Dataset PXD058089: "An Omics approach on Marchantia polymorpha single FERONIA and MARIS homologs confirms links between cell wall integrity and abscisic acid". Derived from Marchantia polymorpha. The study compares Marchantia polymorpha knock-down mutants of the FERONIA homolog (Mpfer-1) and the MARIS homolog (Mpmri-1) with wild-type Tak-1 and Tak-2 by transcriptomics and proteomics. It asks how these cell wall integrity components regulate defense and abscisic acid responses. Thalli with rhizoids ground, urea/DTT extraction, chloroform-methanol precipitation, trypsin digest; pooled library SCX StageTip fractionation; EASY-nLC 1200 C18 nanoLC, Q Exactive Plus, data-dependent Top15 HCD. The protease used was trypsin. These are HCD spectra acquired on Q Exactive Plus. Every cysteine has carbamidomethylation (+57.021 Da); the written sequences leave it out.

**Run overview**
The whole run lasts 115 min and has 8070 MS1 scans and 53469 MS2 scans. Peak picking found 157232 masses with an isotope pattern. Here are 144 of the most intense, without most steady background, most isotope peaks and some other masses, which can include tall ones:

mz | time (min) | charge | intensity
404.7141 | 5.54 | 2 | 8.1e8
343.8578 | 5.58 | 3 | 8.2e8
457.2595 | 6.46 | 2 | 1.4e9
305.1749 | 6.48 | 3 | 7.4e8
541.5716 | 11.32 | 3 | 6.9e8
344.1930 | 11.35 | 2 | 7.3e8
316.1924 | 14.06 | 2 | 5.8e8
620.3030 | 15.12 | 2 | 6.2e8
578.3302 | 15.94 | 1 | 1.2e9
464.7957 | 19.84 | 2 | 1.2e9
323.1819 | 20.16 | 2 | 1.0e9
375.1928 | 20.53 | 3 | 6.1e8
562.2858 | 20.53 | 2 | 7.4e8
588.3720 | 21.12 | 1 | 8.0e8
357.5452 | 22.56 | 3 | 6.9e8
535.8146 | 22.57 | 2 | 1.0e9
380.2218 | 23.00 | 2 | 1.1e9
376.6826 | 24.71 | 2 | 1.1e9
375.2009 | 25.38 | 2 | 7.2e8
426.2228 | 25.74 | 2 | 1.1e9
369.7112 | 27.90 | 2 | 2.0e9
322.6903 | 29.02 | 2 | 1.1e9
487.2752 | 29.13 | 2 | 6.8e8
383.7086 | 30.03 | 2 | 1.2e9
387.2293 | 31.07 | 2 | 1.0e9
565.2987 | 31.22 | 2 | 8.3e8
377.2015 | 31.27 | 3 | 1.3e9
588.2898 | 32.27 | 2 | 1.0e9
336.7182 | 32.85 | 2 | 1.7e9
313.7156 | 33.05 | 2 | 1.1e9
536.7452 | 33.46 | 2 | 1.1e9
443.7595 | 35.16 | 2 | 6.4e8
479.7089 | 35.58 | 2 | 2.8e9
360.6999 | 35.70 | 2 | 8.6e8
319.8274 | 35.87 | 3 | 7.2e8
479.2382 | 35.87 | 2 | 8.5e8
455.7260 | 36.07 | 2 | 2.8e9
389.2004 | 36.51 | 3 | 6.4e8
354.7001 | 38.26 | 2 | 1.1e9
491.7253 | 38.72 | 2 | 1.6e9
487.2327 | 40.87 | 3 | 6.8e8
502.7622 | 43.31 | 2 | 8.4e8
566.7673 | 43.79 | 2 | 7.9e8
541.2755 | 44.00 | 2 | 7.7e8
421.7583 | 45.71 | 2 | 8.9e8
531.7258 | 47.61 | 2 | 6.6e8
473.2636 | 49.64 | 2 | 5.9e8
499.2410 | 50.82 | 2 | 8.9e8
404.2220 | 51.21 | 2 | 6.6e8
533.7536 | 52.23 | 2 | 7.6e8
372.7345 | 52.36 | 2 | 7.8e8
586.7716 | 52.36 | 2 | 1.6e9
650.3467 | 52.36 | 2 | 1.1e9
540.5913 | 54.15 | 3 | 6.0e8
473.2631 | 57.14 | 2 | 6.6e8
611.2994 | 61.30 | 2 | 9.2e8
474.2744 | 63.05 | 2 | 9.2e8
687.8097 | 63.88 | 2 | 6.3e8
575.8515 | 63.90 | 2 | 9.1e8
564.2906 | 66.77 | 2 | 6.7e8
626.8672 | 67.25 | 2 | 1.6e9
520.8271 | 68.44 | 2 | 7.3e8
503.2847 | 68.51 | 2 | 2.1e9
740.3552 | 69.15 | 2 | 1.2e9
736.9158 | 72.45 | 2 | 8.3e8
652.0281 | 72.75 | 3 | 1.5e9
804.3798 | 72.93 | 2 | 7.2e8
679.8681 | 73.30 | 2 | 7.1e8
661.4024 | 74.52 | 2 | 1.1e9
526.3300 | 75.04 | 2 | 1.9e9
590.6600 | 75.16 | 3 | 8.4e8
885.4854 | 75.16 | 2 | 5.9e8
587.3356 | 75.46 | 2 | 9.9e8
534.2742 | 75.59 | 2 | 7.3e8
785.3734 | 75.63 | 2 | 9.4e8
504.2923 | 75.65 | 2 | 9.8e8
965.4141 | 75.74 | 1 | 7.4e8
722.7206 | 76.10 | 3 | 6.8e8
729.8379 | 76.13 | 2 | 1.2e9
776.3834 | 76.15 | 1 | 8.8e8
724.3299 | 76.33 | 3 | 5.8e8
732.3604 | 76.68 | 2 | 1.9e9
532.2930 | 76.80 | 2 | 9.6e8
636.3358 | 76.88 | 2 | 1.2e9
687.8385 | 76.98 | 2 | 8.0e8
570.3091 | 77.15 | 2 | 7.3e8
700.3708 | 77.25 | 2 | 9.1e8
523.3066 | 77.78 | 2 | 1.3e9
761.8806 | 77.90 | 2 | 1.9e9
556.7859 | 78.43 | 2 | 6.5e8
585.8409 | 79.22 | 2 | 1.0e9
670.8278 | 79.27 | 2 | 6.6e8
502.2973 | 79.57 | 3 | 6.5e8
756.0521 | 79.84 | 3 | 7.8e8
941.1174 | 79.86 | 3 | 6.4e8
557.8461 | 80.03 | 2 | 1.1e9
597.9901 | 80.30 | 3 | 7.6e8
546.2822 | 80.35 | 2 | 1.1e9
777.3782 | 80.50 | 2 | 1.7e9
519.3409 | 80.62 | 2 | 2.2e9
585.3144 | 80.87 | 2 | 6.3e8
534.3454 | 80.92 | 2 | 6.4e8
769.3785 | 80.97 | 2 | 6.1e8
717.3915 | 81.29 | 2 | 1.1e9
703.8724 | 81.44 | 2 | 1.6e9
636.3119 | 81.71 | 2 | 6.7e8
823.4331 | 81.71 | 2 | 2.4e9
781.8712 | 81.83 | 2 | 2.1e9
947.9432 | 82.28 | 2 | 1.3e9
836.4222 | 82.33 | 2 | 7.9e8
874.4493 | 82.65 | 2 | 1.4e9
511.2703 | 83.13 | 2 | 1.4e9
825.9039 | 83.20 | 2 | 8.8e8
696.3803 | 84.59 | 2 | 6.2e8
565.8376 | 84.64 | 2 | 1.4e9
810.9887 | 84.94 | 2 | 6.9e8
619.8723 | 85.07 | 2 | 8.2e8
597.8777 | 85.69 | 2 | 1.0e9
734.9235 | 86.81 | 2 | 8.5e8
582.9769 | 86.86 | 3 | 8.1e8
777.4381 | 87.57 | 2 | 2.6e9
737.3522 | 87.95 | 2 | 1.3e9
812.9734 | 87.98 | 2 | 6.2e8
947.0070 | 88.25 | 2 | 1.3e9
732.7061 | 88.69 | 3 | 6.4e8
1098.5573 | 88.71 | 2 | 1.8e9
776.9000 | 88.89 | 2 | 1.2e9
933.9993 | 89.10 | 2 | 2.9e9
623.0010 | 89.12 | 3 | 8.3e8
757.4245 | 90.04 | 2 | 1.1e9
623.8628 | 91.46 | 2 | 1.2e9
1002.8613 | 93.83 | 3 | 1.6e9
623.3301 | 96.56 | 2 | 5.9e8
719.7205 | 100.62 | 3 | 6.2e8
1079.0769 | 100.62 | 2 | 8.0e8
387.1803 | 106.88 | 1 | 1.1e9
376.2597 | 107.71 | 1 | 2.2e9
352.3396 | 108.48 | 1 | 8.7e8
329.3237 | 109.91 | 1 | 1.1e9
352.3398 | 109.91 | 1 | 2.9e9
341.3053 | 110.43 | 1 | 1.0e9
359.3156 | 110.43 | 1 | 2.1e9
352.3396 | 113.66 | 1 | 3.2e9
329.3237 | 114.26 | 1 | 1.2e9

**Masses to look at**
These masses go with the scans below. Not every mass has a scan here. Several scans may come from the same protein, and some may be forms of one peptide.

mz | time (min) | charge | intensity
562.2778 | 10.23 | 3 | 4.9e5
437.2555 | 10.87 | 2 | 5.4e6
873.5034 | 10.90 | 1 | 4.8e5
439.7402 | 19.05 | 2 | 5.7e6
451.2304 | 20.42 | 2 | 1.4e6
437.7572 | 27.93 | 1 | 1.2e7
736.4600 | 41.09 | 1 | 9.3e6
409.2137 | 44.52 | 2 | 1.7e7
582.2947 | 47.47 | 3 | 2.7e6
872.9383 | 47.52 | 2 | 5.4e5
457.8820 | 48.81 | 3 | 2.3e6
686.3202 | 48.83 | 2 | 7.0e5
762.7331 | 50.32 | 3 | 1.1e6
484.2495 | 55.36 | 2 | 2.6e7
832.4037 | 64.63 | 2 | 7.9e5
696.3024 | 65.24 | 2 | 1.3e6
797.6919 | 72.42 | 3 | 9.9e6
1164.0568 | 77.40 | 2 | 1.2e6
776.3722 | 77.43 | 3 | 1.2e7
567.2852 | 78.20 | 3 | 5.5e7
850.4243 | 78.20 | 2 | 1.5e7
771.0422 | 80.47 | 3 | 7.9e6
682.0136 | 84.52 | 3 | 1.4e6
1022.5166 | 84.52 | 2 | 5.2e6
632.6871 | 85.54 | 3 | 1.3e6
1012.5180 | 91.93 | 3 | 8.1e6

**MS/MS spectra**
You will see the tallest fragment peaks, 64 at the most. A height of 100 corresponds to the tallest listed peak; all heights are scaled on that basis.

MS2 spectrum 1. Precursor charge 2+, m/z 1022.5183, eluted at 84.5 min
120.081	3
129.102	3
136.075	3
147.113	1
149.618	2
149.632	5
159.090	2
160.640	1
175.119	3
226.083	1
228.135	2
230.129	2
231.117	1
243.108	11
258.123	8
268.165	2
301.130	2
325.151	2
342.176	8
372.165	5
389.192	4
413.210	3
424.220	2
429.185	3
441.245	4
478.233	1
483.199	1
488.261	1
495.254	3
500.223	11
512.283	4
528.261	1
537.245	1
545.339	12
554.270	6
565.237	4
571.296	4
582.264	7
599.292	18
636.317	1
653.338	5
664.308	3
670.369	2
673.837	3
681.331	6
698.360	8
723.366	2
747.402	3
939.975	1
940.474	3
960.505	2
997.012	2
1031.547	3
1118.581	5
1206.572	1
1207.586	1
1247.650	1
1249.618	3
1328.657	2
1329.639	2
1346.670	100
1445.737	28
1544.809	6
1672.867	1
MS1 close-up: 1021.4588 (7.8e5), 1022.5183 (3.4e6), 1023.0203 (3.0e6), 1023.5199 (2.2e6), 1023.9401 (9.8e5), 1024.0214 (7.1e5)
Explained peaks: [(159.090, "imm(W)"), (175.119, "y1"), (228.135, "internal QV"), (230.129, "a2"), (243.108, "internal NQ"), (258.123, "b2"), (301.130, "internal WN"), (342.176, "internal NQV"), (372.165, "b3"), (429.185, "internal WNQ"), (441.245, "internal NQVV"), (483.199, "b4-NH3"), (500.223, "b4"), (545.339, "y5"), (571.296, "a5"), (582.264, "b5-NH3"), (599.292, "b5"), (670.369, "a6"), (673.837, "y13++"), (681.331, "b6-NH3"), (698.360, "b6"), (723.366, "y14++"), (747.402, "y7"), (960.505, "y9"), (1031.547, "y10"), (1118.581, "y11"), (1249.618, "y12"), (1328.657, "y13-H2O"), (1329.639, "y13-NH3"), (1346.670, "y13"), (1445.737, "y14"), (1544.809, "y15"), (1672.867, "y16")]
Call: AWNQVVPMSANVSDGSILR - secure
From: Sialate O-acetylesterase domain-containing protein (Mp_1g17750, A0AAF6ARB0)

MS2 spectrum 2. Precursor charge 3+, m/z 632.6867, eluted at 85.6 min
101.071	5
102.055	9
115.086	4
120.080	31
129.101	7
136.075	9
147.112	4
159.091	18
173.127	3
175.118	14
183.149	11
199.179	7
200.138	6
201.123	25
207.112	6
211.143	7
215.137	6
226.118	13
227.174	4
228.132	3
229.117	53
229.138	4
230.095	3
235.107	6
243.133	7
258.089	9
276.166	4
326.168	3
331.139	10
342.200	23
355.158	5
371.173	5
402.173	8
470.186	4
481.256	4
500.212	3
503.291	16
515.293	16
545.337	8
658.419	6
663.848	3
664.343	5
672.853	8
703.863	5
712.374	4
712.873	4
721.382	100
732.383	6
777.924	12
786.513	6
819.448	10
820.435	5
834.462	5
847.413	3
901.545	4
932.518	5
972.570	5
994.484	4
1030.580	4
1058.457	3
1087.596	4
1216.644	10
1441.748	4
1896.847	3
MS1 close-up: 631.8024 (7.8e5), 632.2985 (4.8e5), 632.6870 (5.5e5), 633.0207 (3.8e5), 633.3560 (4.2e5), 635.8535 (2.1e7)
Explained peaks: [(101.071, "imm(Q)"), (102.055, "imm(E)"), (175.118, "y1"), (183.149, "internal LP-CO"), (199.179, "internal LL-CO"), (201.123, "a2"), (211.143, "internal LP"), (215.137, "internal EL-CO"), (226.118, "internal PQ"), (227.174, "internal LL"), (229.117, "b2"), (229.138, "y4-NH3++"), (243.133, "internal EL"), (342.200, "b3"), (355.158, "internal PQE"), (470.186, "internal PQED"), (545.337, "y5"), (658.419, "y6"), (663.848, "y12-H2O++"), (664.343, "y12-NH3++"), (672.853, "y12++"), (712.374, "y13-H2O++"), (712.873, "y13-NH3++"), (721.382, "y13++"), (777.924, "y14++"), (786.513, "y7"), (834.462, "y15++"), (901.545, "y8"), (972.570, "y9"), (1087.596, "y10"), (1216.644, "y11"), (1441.748, "y13")]
Call: VELLPQEDADKIASVLR - secure
From: Gamma-tubulin complex component (Mp_7g15510, A0AAF6BZZ7)

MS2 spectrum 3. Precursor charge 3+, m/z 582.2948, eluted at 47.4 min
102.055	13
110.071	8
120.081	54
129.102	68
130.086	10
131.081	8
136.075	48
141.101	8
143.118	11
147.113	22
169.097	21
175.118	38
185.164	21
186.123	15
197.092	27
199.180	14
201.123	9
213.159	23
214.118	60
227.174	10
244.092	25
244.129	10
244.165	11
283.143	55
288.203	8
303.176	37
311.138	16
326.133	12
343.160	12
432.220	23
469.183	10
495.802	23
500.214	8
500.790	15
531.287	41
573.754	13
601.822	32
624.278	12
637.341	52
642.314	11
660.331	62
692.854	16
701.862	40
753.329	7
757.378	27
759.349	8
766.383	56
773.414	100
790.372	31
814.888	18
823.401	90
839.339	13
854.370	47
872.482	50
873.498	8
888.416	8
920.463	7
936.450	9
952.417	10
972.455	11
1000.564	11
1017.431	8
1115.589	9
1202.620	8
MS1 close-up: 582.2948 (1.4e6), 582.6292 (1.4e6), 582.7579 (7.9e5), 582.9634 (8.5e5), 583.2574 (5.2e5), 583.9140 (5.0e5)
Explained peaks: [(102.055, "imm(E)"), (175.118, "y1"), (185.164, "internal VL-CO"), (186.123, "a2"), (197.092, "b2-NH3"), (213.159, "internal VL"), (214.118, "b2"), (244.092, "internal NE"), (244.129, "internal DK"), (303.176, "y2"), (326.133, "b3-NH3"), (343.160, "b3"), (432.220, "y3"), (500.790, "y8++"), (531.287, "y4"), (601.822, "y10++"), (637.341, "y11++"), (642.314, "y5-H2O"), (660.331, "y5"), (692.854, "y12-H2O++"), (701.862, "y12++"), (757.378, "y13-H2O++"), (766.383, "y13++"), (773.414, "y6"), (814.888, "y14-NH3++"), (823.401, "y14++"), (872.482, "y7"), (972.455, "b9")]
Call: VNEEASDKVLEVEQR - secure
From: Uncharacterized protein (Mp_3g22840, A0AAF6B3R1)
Looks chimeric with: FYTECLGM[Oxidation]K [z=2] - y1 147.113, b2 311.138, y5 624.278, y6 753.329, y7 854.370, y8 1017.431

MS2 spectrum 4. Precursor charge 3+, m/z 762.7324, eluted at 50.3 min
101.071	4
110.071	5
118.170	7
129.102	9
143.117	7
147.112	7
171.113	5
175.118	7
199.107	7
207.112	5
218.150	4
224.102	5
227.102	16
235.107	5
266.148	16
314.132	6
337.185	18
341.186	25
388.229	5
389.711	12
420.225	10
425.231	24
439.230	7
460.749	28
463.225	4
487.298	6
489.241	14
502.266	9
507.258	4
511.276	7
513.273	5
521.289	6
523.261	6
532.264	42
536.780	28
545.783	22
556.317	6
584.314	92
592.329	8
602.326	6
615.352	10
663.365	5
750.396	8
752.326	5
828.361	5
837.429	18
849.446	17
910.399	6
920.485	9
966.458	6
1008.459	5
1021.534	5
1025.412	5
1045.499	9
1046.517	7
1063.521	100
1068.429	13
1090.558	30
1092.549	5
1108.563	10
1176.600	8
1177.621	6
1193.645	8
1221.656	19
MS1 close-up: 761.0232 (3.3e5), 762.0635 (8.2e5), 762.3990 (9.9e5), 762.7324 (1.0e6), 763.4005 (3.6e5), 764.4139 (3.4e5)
Explained peaks: [(129.102, "y1-H2O"), (147.112, "y1"), (171.113, "internal TP-CO"), (199.107, "internal TP"), (218.150, "y2"), (227.102, "internal PE"), (266.148, "internal APP"), (314.132, "internal PES"), (337.185, "internal PAAP"), (341.186, "b7++"), (389.711, "b8++"), (425.231, "b9++"), (460.749, "b10++"), (502.266, "b11-H2O++"), (511.276, "b11++"), (513.273, "b5"), (521.289, "y5"), (523.261, "y11-H2O++"), (532.264, "y11++"), (545.783, "b12-H2O++"), (556.317, "a6"), (584.314, "b6"), (592.329, "y6"), (602.326, "b13-H2O++"), (663.365, "y7"), (750.396, "y8"), (837.429, "y9"), (849.446, "b9"), (920.485, "b10"), (966.458, "y10"), (1021.534, "b11"), (1045.499, "y11-H2O"), (1063.521, "y11"), (1090.558, "b12-H2O"), (1108.563, "b12"), (1176.600, "y12"), (1221.656, "b13")]
Call: RSTPAAPPAATSLPESSAATTTAK with an M+2 precursor - secure
From: Membrane insertase YidC/Oxa/ALB C-terminal domain-containing protein (AXG93_1193s1020, A0A176WNI3)

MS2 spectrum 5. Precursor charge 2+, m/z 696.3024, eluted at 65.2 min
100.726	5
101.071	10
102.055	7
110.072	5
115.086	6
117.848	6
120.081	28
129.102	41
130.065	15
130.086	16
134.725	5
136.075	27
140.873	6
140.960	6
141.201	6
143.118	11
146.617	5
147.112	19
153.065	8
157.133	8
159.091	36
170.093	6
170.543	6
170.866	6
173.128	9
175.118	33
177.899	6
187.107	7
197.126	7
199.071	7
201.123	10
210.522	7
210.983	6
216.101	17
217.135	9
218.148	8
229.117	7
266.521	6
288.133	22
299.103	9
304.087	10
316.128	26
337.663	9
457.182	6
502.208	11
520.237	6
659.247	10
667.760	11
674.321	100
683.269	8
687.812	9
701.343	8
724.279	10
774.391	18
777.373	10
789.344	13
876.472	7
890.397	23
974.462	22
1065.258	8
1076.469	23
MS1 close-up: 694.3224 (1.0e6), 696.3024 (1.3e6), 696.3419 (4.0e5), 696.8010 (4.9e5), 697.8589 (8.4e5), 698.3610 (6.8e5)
Explained peaks: [(102.055, "imm(E)"), (159.091, "imm(W)"), (175.118, "y1"), (288.133, "a2"), (316.128, "b2"), (337.663, "y8++"), (502.208, "b3"), (520.237, "y6"), (674.321, "y8"), (789.344, "y9"), (890.397, "y10"), (1076.469, "y11")]
Call: WEWTDPGGGSSGR - secure
From: Uncharacterized protein (AXG93_1504s1150, A0A176VQR1)

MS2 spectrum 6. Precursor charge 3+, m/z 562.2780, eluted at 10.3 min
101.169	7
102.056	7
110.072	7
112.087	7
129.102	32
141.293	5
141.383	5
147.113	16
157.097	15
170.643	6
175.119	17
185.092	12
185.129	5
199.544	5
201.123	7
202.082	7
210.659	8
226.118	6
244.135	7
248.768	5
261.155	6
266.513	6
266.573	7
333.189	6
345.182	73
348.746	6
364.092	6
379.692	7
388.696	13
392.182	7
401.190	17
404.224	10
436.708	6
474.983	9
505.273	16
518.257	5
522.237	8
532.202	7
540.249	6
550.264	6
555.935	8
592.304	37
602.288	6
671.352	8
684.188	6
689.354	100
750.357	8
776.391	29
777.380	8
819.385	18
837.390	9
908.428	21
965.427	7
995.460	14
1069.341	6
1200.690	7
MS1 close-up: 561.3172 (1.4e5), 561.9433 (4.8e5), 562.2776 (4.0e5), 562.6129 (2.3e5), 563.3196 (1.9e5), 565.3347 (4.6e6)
Explained peaks: [(112.087, "imm(R-NH3)"), (157.097, "internal SP-CO"), (175.119, "y1"), (185.092, "internal SP"), (244.135, "y5-H2O++"), (333.189, "y3"), (345.182, "y7++"), (379.692, "y8-H2O++"), (388.696, "y8++"), (404.224, "y4"), (505.273, "y5"), (555.935, "parent-H2O+++"), (592.304, "y6"), (671.352, "y7-H2O"), (689.354, "y7"), (750.357, "b8"), (776.391, "y8"), (819.385, "b9-H2O"), (837.390, "b9"), (908.428, "b10"), (995.460, "b11")]
Call: KSTASTSSSASPSTASAR with an M+1 precursor - secure
From: RING-type domain-containing protein (AXG93_2016s1280, A0A176VWE2)

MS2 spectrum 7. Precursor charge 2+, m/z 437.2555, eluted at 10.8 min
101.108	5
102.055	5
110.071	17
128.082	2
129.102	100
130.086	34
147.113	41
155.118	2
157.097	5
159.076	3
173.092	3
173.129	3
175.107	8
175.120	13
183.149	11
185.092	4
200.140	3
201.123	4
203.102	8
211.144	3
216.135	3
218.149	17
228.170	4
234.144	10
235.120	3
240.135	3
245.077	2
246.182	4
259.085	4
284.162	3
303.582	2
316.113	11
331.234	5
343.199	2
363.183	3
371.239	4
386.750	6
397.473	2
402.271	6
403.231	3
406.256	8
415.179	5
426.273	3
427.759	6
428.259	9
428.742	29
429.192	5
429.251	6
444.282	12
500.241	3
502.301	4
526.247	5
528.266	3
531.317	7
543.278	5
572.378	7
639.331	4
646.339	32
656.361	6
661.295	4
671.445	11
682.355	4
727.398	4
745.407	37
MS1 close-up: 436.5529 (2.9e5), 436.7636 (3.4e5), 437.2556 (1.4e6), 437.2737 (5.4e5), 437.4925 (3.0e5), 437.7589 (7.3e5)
Explained peaks: [(101.108, "a1"), (102.055, "imm(E)"), (129.102, "y1-H2O"), (130.086, "y1-NH3"), (147.113, "y1"), (200.140, "y2-H2O"), (201.123, "y2-NH3"), (211.144, "b2-NH3"), (218.149, "y2"), (228.170, "b2"), (245.077, "internal DE"), (316.113, "internal DEA"), (331.234, "y3"), (343.199, "b3"), (402.271, "y4"), (415.179, "internal VDEA"), (428.742, "parent-NH3++"), (526.247, "b5-NH3"), (531.317, "y5"), (543.278, "b5"), (639.331, "b6-NH3"), (646.339, "y6"), (656.361, "b6"), (727.398, "b7"), (745.407, "y7")]
Call: KVDEALAK - secure
From: Nop domain-containing protein (AXG93_3102s1320, A0A176WAA2)

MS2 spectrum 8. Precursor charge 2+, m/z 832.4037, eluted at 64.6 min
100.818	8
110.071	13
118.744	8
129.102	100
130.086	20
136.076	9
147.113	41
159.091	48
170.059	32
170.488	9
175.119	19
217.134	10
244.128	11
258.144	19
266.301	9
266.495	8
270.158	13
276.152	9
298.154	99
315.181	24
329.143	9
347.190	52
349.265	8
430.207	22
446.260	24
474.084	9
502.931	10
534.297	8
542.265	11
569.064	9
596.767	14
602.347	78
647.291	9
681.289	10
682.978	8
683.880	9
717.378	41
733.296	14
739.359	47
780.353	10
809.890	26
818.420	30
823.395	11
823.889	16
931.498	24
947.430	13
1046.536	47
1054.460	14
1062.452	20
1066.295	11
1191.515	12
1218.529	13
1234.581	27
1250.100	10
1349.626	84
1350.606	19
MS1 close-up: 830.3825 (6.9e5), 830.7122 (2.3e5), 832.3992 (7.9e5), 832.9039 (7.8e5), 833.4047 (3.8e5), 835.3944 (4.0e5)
Explained peaks: [(129.102, "y1-H2O"), (130.086, "y1-NH3"), (147.113, "y1"), (159.091, "imm(W)"), (244.128, "internal KD"), (258.144, "y2-H2O"), (276.152, "y2"), (298.154, "b2-NH3"), (315.181, "b2"), (347.190, "y3"), (430.207, "b3"), (446.260, "y4"), (602.347, "y6"), (717.378, "y7"), (733.296, "b6"), (739.359, "y14++"), (818.420, "y8"), (823.395, "parent-H2O++"), (823.889, "parent-NH3++"), (931.498, "y9"), (947.430, "b8"), (1046.536, "y10"), (1062.452, "b9"), (1218.529, "b11"), (1234.581, "y12"), (1349.626, "y13")]
Call: WKDGMDLTN[Deamidated]GVVAEK - secure
From: Uncharacterized protein (Mp_3g22840, A0AAF6B3R1)

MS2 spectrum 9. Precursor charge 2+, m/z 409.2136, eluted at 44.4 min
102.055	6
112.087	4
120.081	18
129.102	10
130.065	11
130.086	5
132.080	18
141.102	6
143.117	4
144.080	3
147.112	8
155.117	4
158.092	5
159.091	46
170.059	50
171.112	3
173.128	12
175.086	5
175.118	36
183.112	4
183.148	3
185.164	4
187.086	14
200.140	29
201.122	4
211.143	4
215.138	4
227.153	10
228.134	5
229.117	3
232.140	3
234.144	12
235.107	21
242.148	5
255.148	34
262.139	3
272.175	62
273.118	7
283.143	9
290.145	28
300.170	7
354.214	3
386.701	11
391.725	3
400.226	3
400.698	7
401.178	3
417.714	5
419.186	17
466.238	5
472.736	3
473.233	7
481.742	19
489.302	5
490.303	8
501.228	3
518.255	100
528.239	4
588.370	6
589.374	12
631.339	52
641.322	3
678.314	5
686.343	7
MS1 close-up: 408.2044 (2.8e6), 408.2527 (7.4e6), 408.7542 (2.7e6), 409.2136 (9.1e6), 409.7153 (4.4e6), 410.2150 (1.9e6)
Explained peaks: no assignments
Call: unknown

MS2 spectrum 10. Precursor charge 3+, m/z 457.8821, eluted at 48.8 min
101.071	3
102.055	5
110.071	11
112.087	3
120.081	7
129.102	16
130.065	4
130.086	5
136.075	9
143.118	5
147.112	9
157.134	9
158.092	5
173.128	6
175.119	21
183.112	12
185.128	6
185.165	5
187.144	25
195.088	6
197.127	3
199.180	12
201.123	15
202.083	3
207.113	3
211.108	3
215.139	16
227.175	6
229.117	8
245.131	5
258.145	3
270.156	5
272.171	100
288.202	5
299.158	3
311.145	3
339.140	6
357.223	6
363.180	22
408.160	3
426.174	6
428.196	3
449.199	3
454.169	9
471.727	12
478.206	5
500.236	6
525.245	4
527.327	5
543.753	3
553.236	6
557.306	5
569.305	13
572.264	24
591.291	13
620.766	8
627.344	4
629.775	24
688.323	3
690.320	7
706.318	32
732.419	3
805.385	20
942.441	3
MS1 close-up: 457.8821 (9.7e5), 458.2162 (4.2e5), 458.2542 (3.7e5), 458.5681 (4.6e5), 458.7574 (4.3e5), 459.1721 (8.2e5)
Explained peaks: [(110.071, "imm(H)"), (112.087, "imm(R-NH3)"), (158.092, "y1-NH3"), (175.119, "y1"), (201.123, "a2"), (202.083, "internal GSG"), (211.108, "b2-H2O"), (229.117, "b2"), (258.145, "a3"), (339.140, "internal GSGH"), (363.180, "y3"), (471.727, "y8++"), (478.206, "y4"), (500.236, "y9++"), (543.753, "y10++"), (572.264, "y11++"), (591.291, "y5"), (620.766, "y12-H2O++"), (629.775, "y12++"), (706.318, "y6"), (805.385, "y7"), (942.441, "y8")]
Call: LDGSGHVDLDGMR - secure
From: SMP-30/Gluconolactonase/LRE-like region domain-containing protein (MARPO_0040s0001, A0A2R6WNE1)

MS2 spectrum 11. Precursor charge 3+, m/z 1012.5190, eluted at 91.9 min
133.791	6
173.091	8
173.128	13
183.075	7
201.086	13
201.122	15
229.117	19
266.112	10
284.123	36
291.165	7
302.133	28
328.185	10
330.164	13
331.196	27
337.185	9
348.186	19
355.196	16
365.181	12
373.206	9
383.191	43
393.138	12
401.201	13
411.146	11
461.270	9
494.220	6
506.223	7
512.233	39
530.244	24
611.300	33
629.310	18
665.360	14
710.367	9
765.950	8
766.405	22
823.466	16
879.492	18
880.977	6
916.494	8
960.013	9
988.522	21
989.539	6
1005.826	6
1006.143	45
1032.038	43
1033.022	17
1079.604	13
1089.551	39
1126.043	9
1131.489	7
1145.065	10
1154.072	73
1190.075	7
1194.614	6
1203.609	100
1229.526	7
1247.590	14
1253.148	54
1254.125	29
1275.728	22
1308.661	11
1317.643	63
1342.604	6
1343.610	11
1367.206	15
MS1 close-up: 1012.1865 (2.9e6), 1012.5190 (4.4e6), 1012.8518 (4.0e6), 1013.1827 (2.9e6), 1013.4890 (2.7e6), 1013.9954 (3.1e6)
Explained peaks: no assignments
Call: no reliable match

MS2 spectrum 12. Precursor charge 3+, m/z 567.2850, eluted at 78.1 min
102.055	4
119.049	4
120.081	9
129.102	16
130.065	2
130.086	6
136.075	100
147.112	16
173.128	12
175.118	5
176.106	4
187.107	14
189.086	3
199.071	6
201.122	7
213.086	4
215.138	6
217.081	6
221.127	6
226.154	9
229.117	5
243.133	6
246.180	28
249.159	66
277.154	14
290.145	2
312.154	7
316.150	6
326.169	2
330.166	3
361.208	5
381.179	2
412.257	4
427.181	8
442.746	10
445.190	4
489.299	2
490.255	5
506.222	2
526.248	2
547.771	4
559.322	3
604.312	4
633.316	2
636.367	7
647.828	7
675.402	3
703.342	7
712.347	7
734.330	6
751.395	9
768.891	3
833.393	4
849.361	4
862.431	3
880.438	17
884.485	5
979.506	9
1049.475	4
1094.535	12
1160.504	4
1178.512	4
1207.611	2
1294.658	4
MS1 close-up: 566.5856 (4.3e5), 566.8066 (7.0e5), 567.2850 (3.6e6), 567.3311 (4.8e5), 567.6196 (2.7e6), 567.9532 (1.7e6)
Explained peaks: [(102.055, "imm(E)"), (120.081, "imm(F)"), (129.102, "y1-H2O"), (130.086, "y1-NH3"), (136.075, "imm(Y)"), (147.112, "y1"), (173.128, "internal SL-CO"), (189.086, "internal ES-CO"), (199.071, "internal ES-H2O"), (201.122, "internal SL"), (215.138, "internal LE-CO"), (217.081, "internal ES"), (229.117, "internal LD"), (243.133, "internal LE"), (246.180, "y2"), (249.159, "a2"), (277.154, "b2"), (312.154, "internal LES-H2O"), (316.150, "internal SLD"), (330.166, "internal LES"), (361.208, "y3"), (445.190, "internal ESLD"), (489.299, "y4"), (490.255, "y8++"), (506.222, "internal DFKD"), (547.771, "y9++"), (604.312, "y10++"), (636.367, "y5"), (647.828, "y11++"), (712.347, "y12++"), (751.395, "y6"), (768.891, "y13++"), (862.431, "y7-H2O"), (880.438, "y7"), (979.506, "y8"), (1094.535, "y9"), (1207.611, "y10"), (1294.658, "y11")]
Call: YLESLDVEDFKDVK - secure
From: Uncharacterized protein (Mp_3g22840, A0AAF6B3R1)

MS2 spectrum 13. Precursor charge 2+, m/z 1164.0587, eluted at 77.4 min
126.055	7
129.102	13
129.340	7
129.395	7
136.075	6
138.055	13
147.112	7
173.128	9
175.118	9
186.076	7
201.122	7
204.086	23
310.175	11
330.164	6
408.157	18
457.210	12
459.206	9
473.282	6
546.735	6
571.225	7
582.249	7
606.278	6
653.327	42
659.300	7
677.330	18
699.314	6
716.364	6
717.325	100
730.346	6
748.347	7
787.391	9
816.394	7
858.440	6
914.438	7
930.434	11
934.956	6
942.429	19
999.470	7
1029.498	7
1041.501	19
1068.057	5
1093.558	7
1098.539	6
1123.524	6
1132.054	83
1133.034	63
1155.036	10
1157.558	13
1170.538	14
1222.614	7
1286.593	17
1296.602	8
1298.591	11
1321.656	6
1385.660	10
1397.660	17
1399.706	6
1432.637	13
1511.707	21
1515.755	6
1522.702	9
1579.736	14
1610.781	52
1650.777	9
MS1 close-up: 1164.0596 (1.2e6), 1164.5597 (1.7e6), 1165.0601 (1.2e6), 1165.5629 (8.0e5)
Explained peaks: [(129.102, "y1-H2O"), (136.075, "imm(Y)"), (147.112, "y1"), (173.128, "a2"), (201.122, "b2"), (310.175, "y2"), (330.164, "b3"), (408.157, "internal PYM[Oxidation]"), (457.210, "y3"), (459.206, "b4"), (606.278, "b5"), (653.327, "y5-CH4SO"), (659.300, "b6-H2O"), (717.325, "y5"), (730.346, "b7-H2O"), (748.347, "b7"), (816.394, "y6"), (914.438, "a9"), (930.434, "y7"), (934.956, "y17++"), (942.429, "b9"), (999.470, "y18++"), (1029.498, "y8"), (1041.501, "b10"), (1093.558, "y10-CH4SO"), (1132.054, "parent-CH4SO++"), (1155.036, "parent-H2O++"), (1157.558, "y10"), (1170.538, "b11"), (1286.593, "y11"), (1298.591, "b13"), (1385.660, "y12"), (1397.660, "b14"), (1511.707, "b15"), (1515.755, "y14-CH4SO"), (1579.736, "y14"), (1610.781, "b16"), (1650.777, "y15")]
Call: TVEEFAAGHVEGAVNVPYM[Oxidation]YK - secure
From: Rhodanese domain-containing protein (Mp_4g18210, A0AAF6BB66)

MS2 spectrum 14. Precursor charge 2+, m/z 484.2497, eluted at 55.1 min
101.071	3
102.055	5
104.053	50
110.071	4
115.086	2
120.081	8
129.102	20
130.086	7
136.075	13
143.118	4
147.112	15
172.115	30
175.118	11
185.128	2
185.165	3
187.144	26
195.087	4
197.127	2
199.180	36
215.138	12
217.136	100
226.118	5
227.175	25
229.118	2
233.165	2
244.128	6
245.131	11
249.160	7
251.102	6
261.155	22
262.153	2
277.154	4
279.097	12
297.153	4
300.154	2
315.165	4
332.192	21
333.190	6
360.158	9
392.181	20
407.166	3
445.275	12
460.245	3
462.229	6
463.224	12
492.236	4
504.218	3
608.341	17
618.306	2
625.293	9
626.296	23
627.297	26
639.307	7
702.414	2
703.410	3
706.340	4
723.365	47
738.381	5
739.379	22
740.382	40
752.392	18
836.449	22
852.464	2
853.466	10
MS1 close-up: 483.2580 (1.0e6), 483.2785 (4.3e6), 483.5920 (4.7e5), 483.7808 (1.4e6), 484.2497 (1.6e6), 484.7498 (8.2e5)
Explained peaks: [(101.071, "imm(Q)"), (104.053, "imm(M)"), (120.081, "imm(F)"), (129.102, "y1-H2O"), (130.086, "y1-NH3"), (147.112, "y1"), (229.118, "b2"), (445.275, "y4"), (739.379, "y6"), (852.464, "y7")]
Call: DIFM[Oxidation]QLGK - uncertain; or YLDLSNNK with an M+1 precursor - outside chance
More than one sequence is compatible with the scan.
From: Timeless N-terminal domain-containing protein (AXG93_4530s1190, A0A176VUI7), if the peptide is right
Looks chimeric with: LLIYEASR [z=2] - y1 175.118, b2 227.175, y2 262.153, y3 333.190, y4 462.229, y5 625.293, y6 738.381

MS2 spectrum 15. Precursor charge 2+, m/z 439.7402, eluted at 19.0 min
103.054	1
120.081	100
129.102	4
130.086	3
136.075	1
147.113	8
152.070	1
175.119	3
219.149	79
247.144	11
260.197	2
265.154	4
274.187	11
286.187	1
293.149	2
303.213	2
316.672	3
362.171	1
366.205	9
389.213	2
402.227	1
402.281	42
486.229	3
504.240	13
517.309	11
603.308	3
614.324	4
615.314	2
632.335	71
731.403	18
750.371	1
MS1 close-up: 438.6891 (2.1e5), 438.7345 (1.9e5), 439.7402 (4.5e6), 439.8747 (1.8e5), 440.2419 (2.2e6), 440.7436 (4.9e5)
Explained peaks: [(120.081, "imm(F)"), (129.102, "y1-H2O"), (130.086, "y1-NH3"), (147.113, "y1"), (219.149, "a2"), (247.144, "b2"), (286.187, "y2-NH3"), (303.213, "y2"), (316.672, "y5++"), (362.171, "b3"), (366.205, "y6++"), (402.281, "y3"), (486.229, "internal DDVR"), (517.309, "y4"), (614.324, "y5-H2O"), (615.314, "y5-NH3"), (632.335, "y5"), (731.403, "y6")]
Call: FVDDVRK - secure
From: Rhodanese domain-containing protein (Mp_4g18210, A0AAF6BB66)

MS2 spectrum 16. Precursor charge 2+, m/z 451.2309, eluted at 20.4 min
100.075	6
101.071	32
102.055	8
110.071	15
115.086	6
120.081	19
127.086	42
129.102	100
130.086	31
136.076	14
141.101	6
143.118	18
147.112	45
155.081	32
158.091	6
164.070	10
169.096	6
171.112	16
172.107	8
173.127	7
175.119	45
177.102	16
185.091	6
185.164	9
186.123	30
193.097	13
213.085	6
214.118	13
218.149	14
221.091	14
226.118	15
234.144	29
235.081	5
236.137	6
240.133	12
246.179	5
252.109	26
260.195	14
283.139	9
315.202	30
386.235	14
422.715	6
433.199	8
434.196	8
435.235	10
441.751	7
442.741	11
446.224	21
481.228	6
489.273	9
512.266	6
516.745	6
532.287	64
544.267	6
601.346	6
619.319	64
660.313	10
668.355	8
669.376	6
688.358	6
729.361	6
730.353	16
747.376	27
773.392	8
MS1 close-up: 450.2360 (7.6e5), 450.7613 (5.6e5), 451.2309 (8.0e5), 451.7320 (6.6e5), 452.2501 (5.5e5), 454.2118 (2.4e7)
Explained peaks: [(101.071, "imm(Q)"), (127.086, "a2"), (136.076, "imm(Y)"), (155.081, "b2"), (158.091, "y1-NH3"), (175.119, "y1"), (283.139, "b3"), (422.715, "y7++"), (435.235, "y3"), (532.287, "y4"), (619.319, "y5"), (729.361, "y6-H2O"), (730.353, "y6-NH3"), (747.376, "y6")]
Call: GPQSPPYR - secure
From: Uncharacterized protein (AXG93_1504s1150, A0A176VQR1)

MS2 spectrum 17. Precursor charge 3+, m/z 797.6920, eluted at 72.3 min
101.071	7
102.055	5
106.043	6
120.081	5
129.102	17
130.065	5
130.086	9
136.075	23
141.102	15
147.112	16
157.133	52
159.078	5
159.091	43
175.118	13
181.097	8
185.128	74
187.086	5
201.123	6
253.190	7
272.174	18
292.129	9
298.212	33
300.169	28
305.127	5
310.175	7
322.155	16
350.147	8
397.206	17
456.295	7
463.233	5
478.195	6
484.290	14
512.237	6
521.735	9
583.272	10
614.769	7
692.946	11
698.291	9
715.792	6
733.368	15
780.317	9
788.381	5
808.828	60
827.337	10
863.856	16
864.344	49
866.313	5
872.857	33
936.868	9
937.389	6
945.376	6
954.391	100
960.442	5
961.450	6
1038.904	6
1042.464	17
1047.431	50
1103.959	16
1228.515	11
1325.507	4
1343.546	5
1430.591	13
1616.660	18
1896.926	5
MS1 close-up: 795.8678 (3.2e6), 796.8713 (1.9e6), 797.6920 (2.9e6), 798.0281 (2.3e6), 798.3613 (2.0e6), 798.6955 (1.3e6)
Explained peaks: [(101.071, "imm(Q)"), (102.055, "imm(E)"), (129.102, "y1-H2O"), (130.086, "y1-NH3"), (136.075, "imm(Y)"), (147.112, "y1"), (157.133, "a2"), (159.091, "imm(W)"), (185.128, "b2"), (272.174, "internal LW-CO"), (292.129, "internal YQ"), (298.212, "b3"), (300.169, "internal LW"), (310.175, "y2"), (322.155, "internal WY-CO"), (350.147, "internal WY"), (397.206, "y3"), (456.295, "a4"), (463.233, "internal LWY"), (478.195, "internal YQGE"), (484.290, "b4"), (512.237, "y4"), (521.735, "y9++"), (583.272, "y5"), (614.769, "y11++"), (698.291, "y6"), (715.792, "y13++"), (780.317, "y14++"), (808.828, "y15++"), (827.337, "y7"), (863.856, "y16-H2O++"), (864.344, "y16-NH3++"), (872.857, "y16++"), (945.376, "y17-H2O++"), (954.391, "y17++"), (1038.904, "y18-NH3++"), (1042.464, "y9"), (1047.431, "y18++"), (1103.959, "y19++"), (1228.515, "y11"), (1343.546, "y12"), (1430.591, "y13"), (1616.660, "y15")]
Call: ALLWYQGESDADSKEDADSYK - secure
From: Sialate O-acetylesterase domain-containing protein (Mp_1g17750, A0AAF6ARB0)

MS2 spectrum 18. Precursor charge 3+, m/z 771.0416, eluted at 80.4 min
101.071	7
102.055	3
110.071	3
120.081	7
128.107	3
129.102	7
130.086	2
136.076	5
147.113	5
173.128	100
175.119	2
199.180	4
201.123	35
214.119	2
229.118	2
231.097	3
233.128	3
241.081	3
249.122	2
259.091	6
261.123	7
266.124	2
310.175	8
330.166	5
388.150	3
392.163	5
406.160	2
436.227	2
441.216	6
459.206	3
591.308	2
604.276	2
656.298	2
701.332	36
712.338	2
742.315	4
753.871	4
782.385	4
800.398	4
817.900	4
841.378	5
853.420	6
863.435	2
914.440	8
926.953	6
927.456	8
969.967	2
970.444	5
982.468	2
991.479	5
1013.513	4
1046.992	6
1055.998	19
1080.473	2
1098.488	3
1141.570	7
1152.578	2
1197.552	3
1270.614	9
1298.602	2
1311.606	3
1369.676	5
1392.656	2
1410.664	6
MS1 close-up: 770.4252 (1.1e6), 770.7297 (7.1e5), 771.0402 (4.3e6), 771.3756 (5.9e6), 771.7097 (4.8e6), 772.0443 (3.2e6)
Compared with scan 13, this peptide measures about 16.00 Da lighter. The peaks in common include scan 13's b2, b3, b4, b13, y1 and y2. Shifted by that mass: scan 13's y3 to 441.216, y5 to 701.332, y6 to 800.398, y7 to 914.440, y8 to 1013.513.
Explained peaks: [(102.055, "imm(E)"), (110.071, "imm(H)"), (120.081, "imm(F)"), (129.102, "y1-H2O"), (130.086, "y1-NH3"), (136.076, "imm(Y)"), (147.113, "y1"), (173.128, "a2"), (201.123, "b2"), (214.119, "internal VN"), (229.118, "internal VE"), (231.097, "internal EE-CO"), (233.128, "internal PY-CO"), (241.081, "internal EE-H2O"), (259.091, "internal EE"), (261.123, "internal PY"), (266.124, "internal AGH"), (310.175, "y2"), (330.166, "b3"), (388.150, "internal EEF-H2O"), (392.163, "internal PYM"), (406.160, "internal EEF"), (441.216, "y3"), (459.206, "b4"), (604.276, "y4"), (701.332, "y5"), (753.871, "y13++"), (782.385, "y14++"), (800.398, "y6"), (817.900, "y15++"), (853.420, "y16++"), (914.440, "y7"), (926.953, "y17++"), (927.456, "y17++ iso1"), (982.468, "y18-H2O++"), (991.479, "y18++"), (1013.513, "y8"), (1046.992, "y19-H2O++"), (1055.998, "y19++"), (1141.570, "y10"), (1270.614, "y11"), (1298.602, "b13"), (1369.676, "y12")]
Call: TVEEFAAGHVEGAVNVPYMYK - secure
From: Rhodanese domain-containing protein (Mp_4g18210, A0AAF6BB66)

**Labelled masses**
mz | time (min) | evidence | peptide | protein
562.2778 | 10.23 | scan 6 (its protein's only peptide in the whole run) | KSTASTSSSASPSTASAR with an M+1 precursor | RING-type domain-containing protein (A0A176VWE2) (rests on one peptide)
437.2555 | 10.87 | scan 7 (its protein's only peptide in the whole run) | KVDEALAK | Nop domain-containing protein (A0A176WAA2) (rests on one peptide)
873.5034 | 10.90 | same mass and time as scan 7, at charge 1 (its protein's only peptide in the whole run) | KVDEALAK | Nop domain-containing protein (A0A176WAA2) (rests on one peptide)
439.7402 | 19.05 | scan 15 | FVDDVRK | Rhodanese domain-containing protein (A0AAF6BB66)
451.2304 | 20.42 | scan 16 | GPQSPPYR | Uncharacterized protein (A0A176VQR1)
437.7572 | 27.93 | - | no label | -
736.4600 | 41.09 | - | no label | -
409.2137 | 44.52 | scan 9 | no label | -
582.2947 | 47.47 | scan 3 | VNEEASDKVLEVEQR | Uncharacterized protein (A0AAF6B3R1)
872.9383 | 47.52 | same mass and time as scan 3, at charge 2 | VNEEASDKVLEVEQR | Uncharacterized protein (A0AAF6B3R1)
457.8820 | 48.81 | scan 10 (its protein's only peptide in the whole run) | LDGSGHVDLDGMR | SMP-30/Gluconolactonase/LRE-like region domain-containing protein (A0A2R6WNE1) (rests on one peptide)
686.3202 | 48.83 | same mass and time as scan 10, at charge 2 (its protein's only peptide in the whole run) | LDGSGHVDLDGMR | SMP-30/Gluconolactonase/LRE-like region domain-containing protein (A0A2R6WNE1) (rests on one peptide)
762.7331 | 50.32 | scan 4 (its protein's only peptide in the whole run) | RSTPAAPPAATSLPESSAATTTAK with an M+2 precursor | Membrane insertase YidC/Oxa/ALB C-terminal domain-containing protein (A0A176WNI3) (rests on one peptide)
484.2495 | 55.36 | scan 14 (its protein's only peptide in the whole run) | DIFM[Oxidation]QLGK (uncertain) | Timeless N-terminal domain-containing protein (A0A176VUI7), if the peptide is right (rests on one peptide)
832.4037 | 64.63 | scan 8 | WKDGMDLTN[Deamidated]GVVAEK | Uncharacterized protein (A0AAF6B3R1)
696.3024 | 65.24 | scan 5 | WEWTDPGGGSSGR | Uncharacterized protein (A0A176VQR1)
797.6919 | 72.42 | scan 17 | ALLWYQGESDADSKEDADSYK | Sialate O-acetylesterase domain-containing protein (A0AAF6ARB0)
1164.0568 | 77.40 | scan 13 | TVEEFAAGHVEGAVNVPYM[Oxidation]YK | Rhodanese domain-containing protein (A0AAF6BB66)
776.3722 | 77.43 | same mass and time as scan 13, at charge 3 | TVEEFAAGHVEGAVNVPYM[Oxidation]YK | Rhodanese domain-containing protein (A0AAF6BB66)
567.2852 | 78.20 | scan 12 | YLESLDVEDFKDVK | Uncharacterized protein (A0AAF6B3R1)
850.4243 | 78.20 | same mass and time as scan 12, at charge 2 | YLESLDVEDFKDVK | Uncharacterized protein (A0AAF6B3R1)
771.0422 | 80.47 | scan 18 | TVEEFAAGHVEGAVNVPYMYK | Rhodanese domain-containing protein (A0AAF6BB66)
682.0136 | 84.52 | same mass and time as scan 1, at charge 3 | AWNQVVPMSANVSDGSILR | Sialate O-acetylesterase domain-containing protein (A0AAF6ARB0)
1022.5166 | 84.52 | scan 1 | AWNQVVPMSANVSDGSILR | Sialate O-acetylesterase domain-containing protein (A0AAF6ARB0)
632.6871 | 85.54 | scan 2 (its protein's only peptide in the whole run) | VELLPQEDADKIASVLR | Gamma-tubulin complex component (A0AAF6BZZ7) (rests on one peptide)
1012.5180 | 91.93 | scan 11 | no label | -

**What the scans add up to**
- Scans 1 and 17: 2 peptides of Sialate O-acetylesterase domain-containing protein (Mp_1g17750, A0AAF6ARB0). These scans cover residues 56-74 and 165-185 of its 272 residues.
- Scans 3, 8 and 12: 3 peptides of Uncharacterized protein (Mp_3g22840, A0AAF6B3R1). These scans cover residues 39-53, 100-113 and 154-168 of its 267 residues.
- Scans 5 and 16: 2 peptides of Uncharacterized protein (AXG93_1504s1150, A0A176VQR1). These scans cover residues 240-252 and 591-598 of its 871 residues.
- Scans 13, 15 and 18: 2 peptides of Rhodanese domain-containing protein (Mp_4g18210, A0AAF6BB66). These scans cover residues 113-133 and 144-150 of its 205 residues.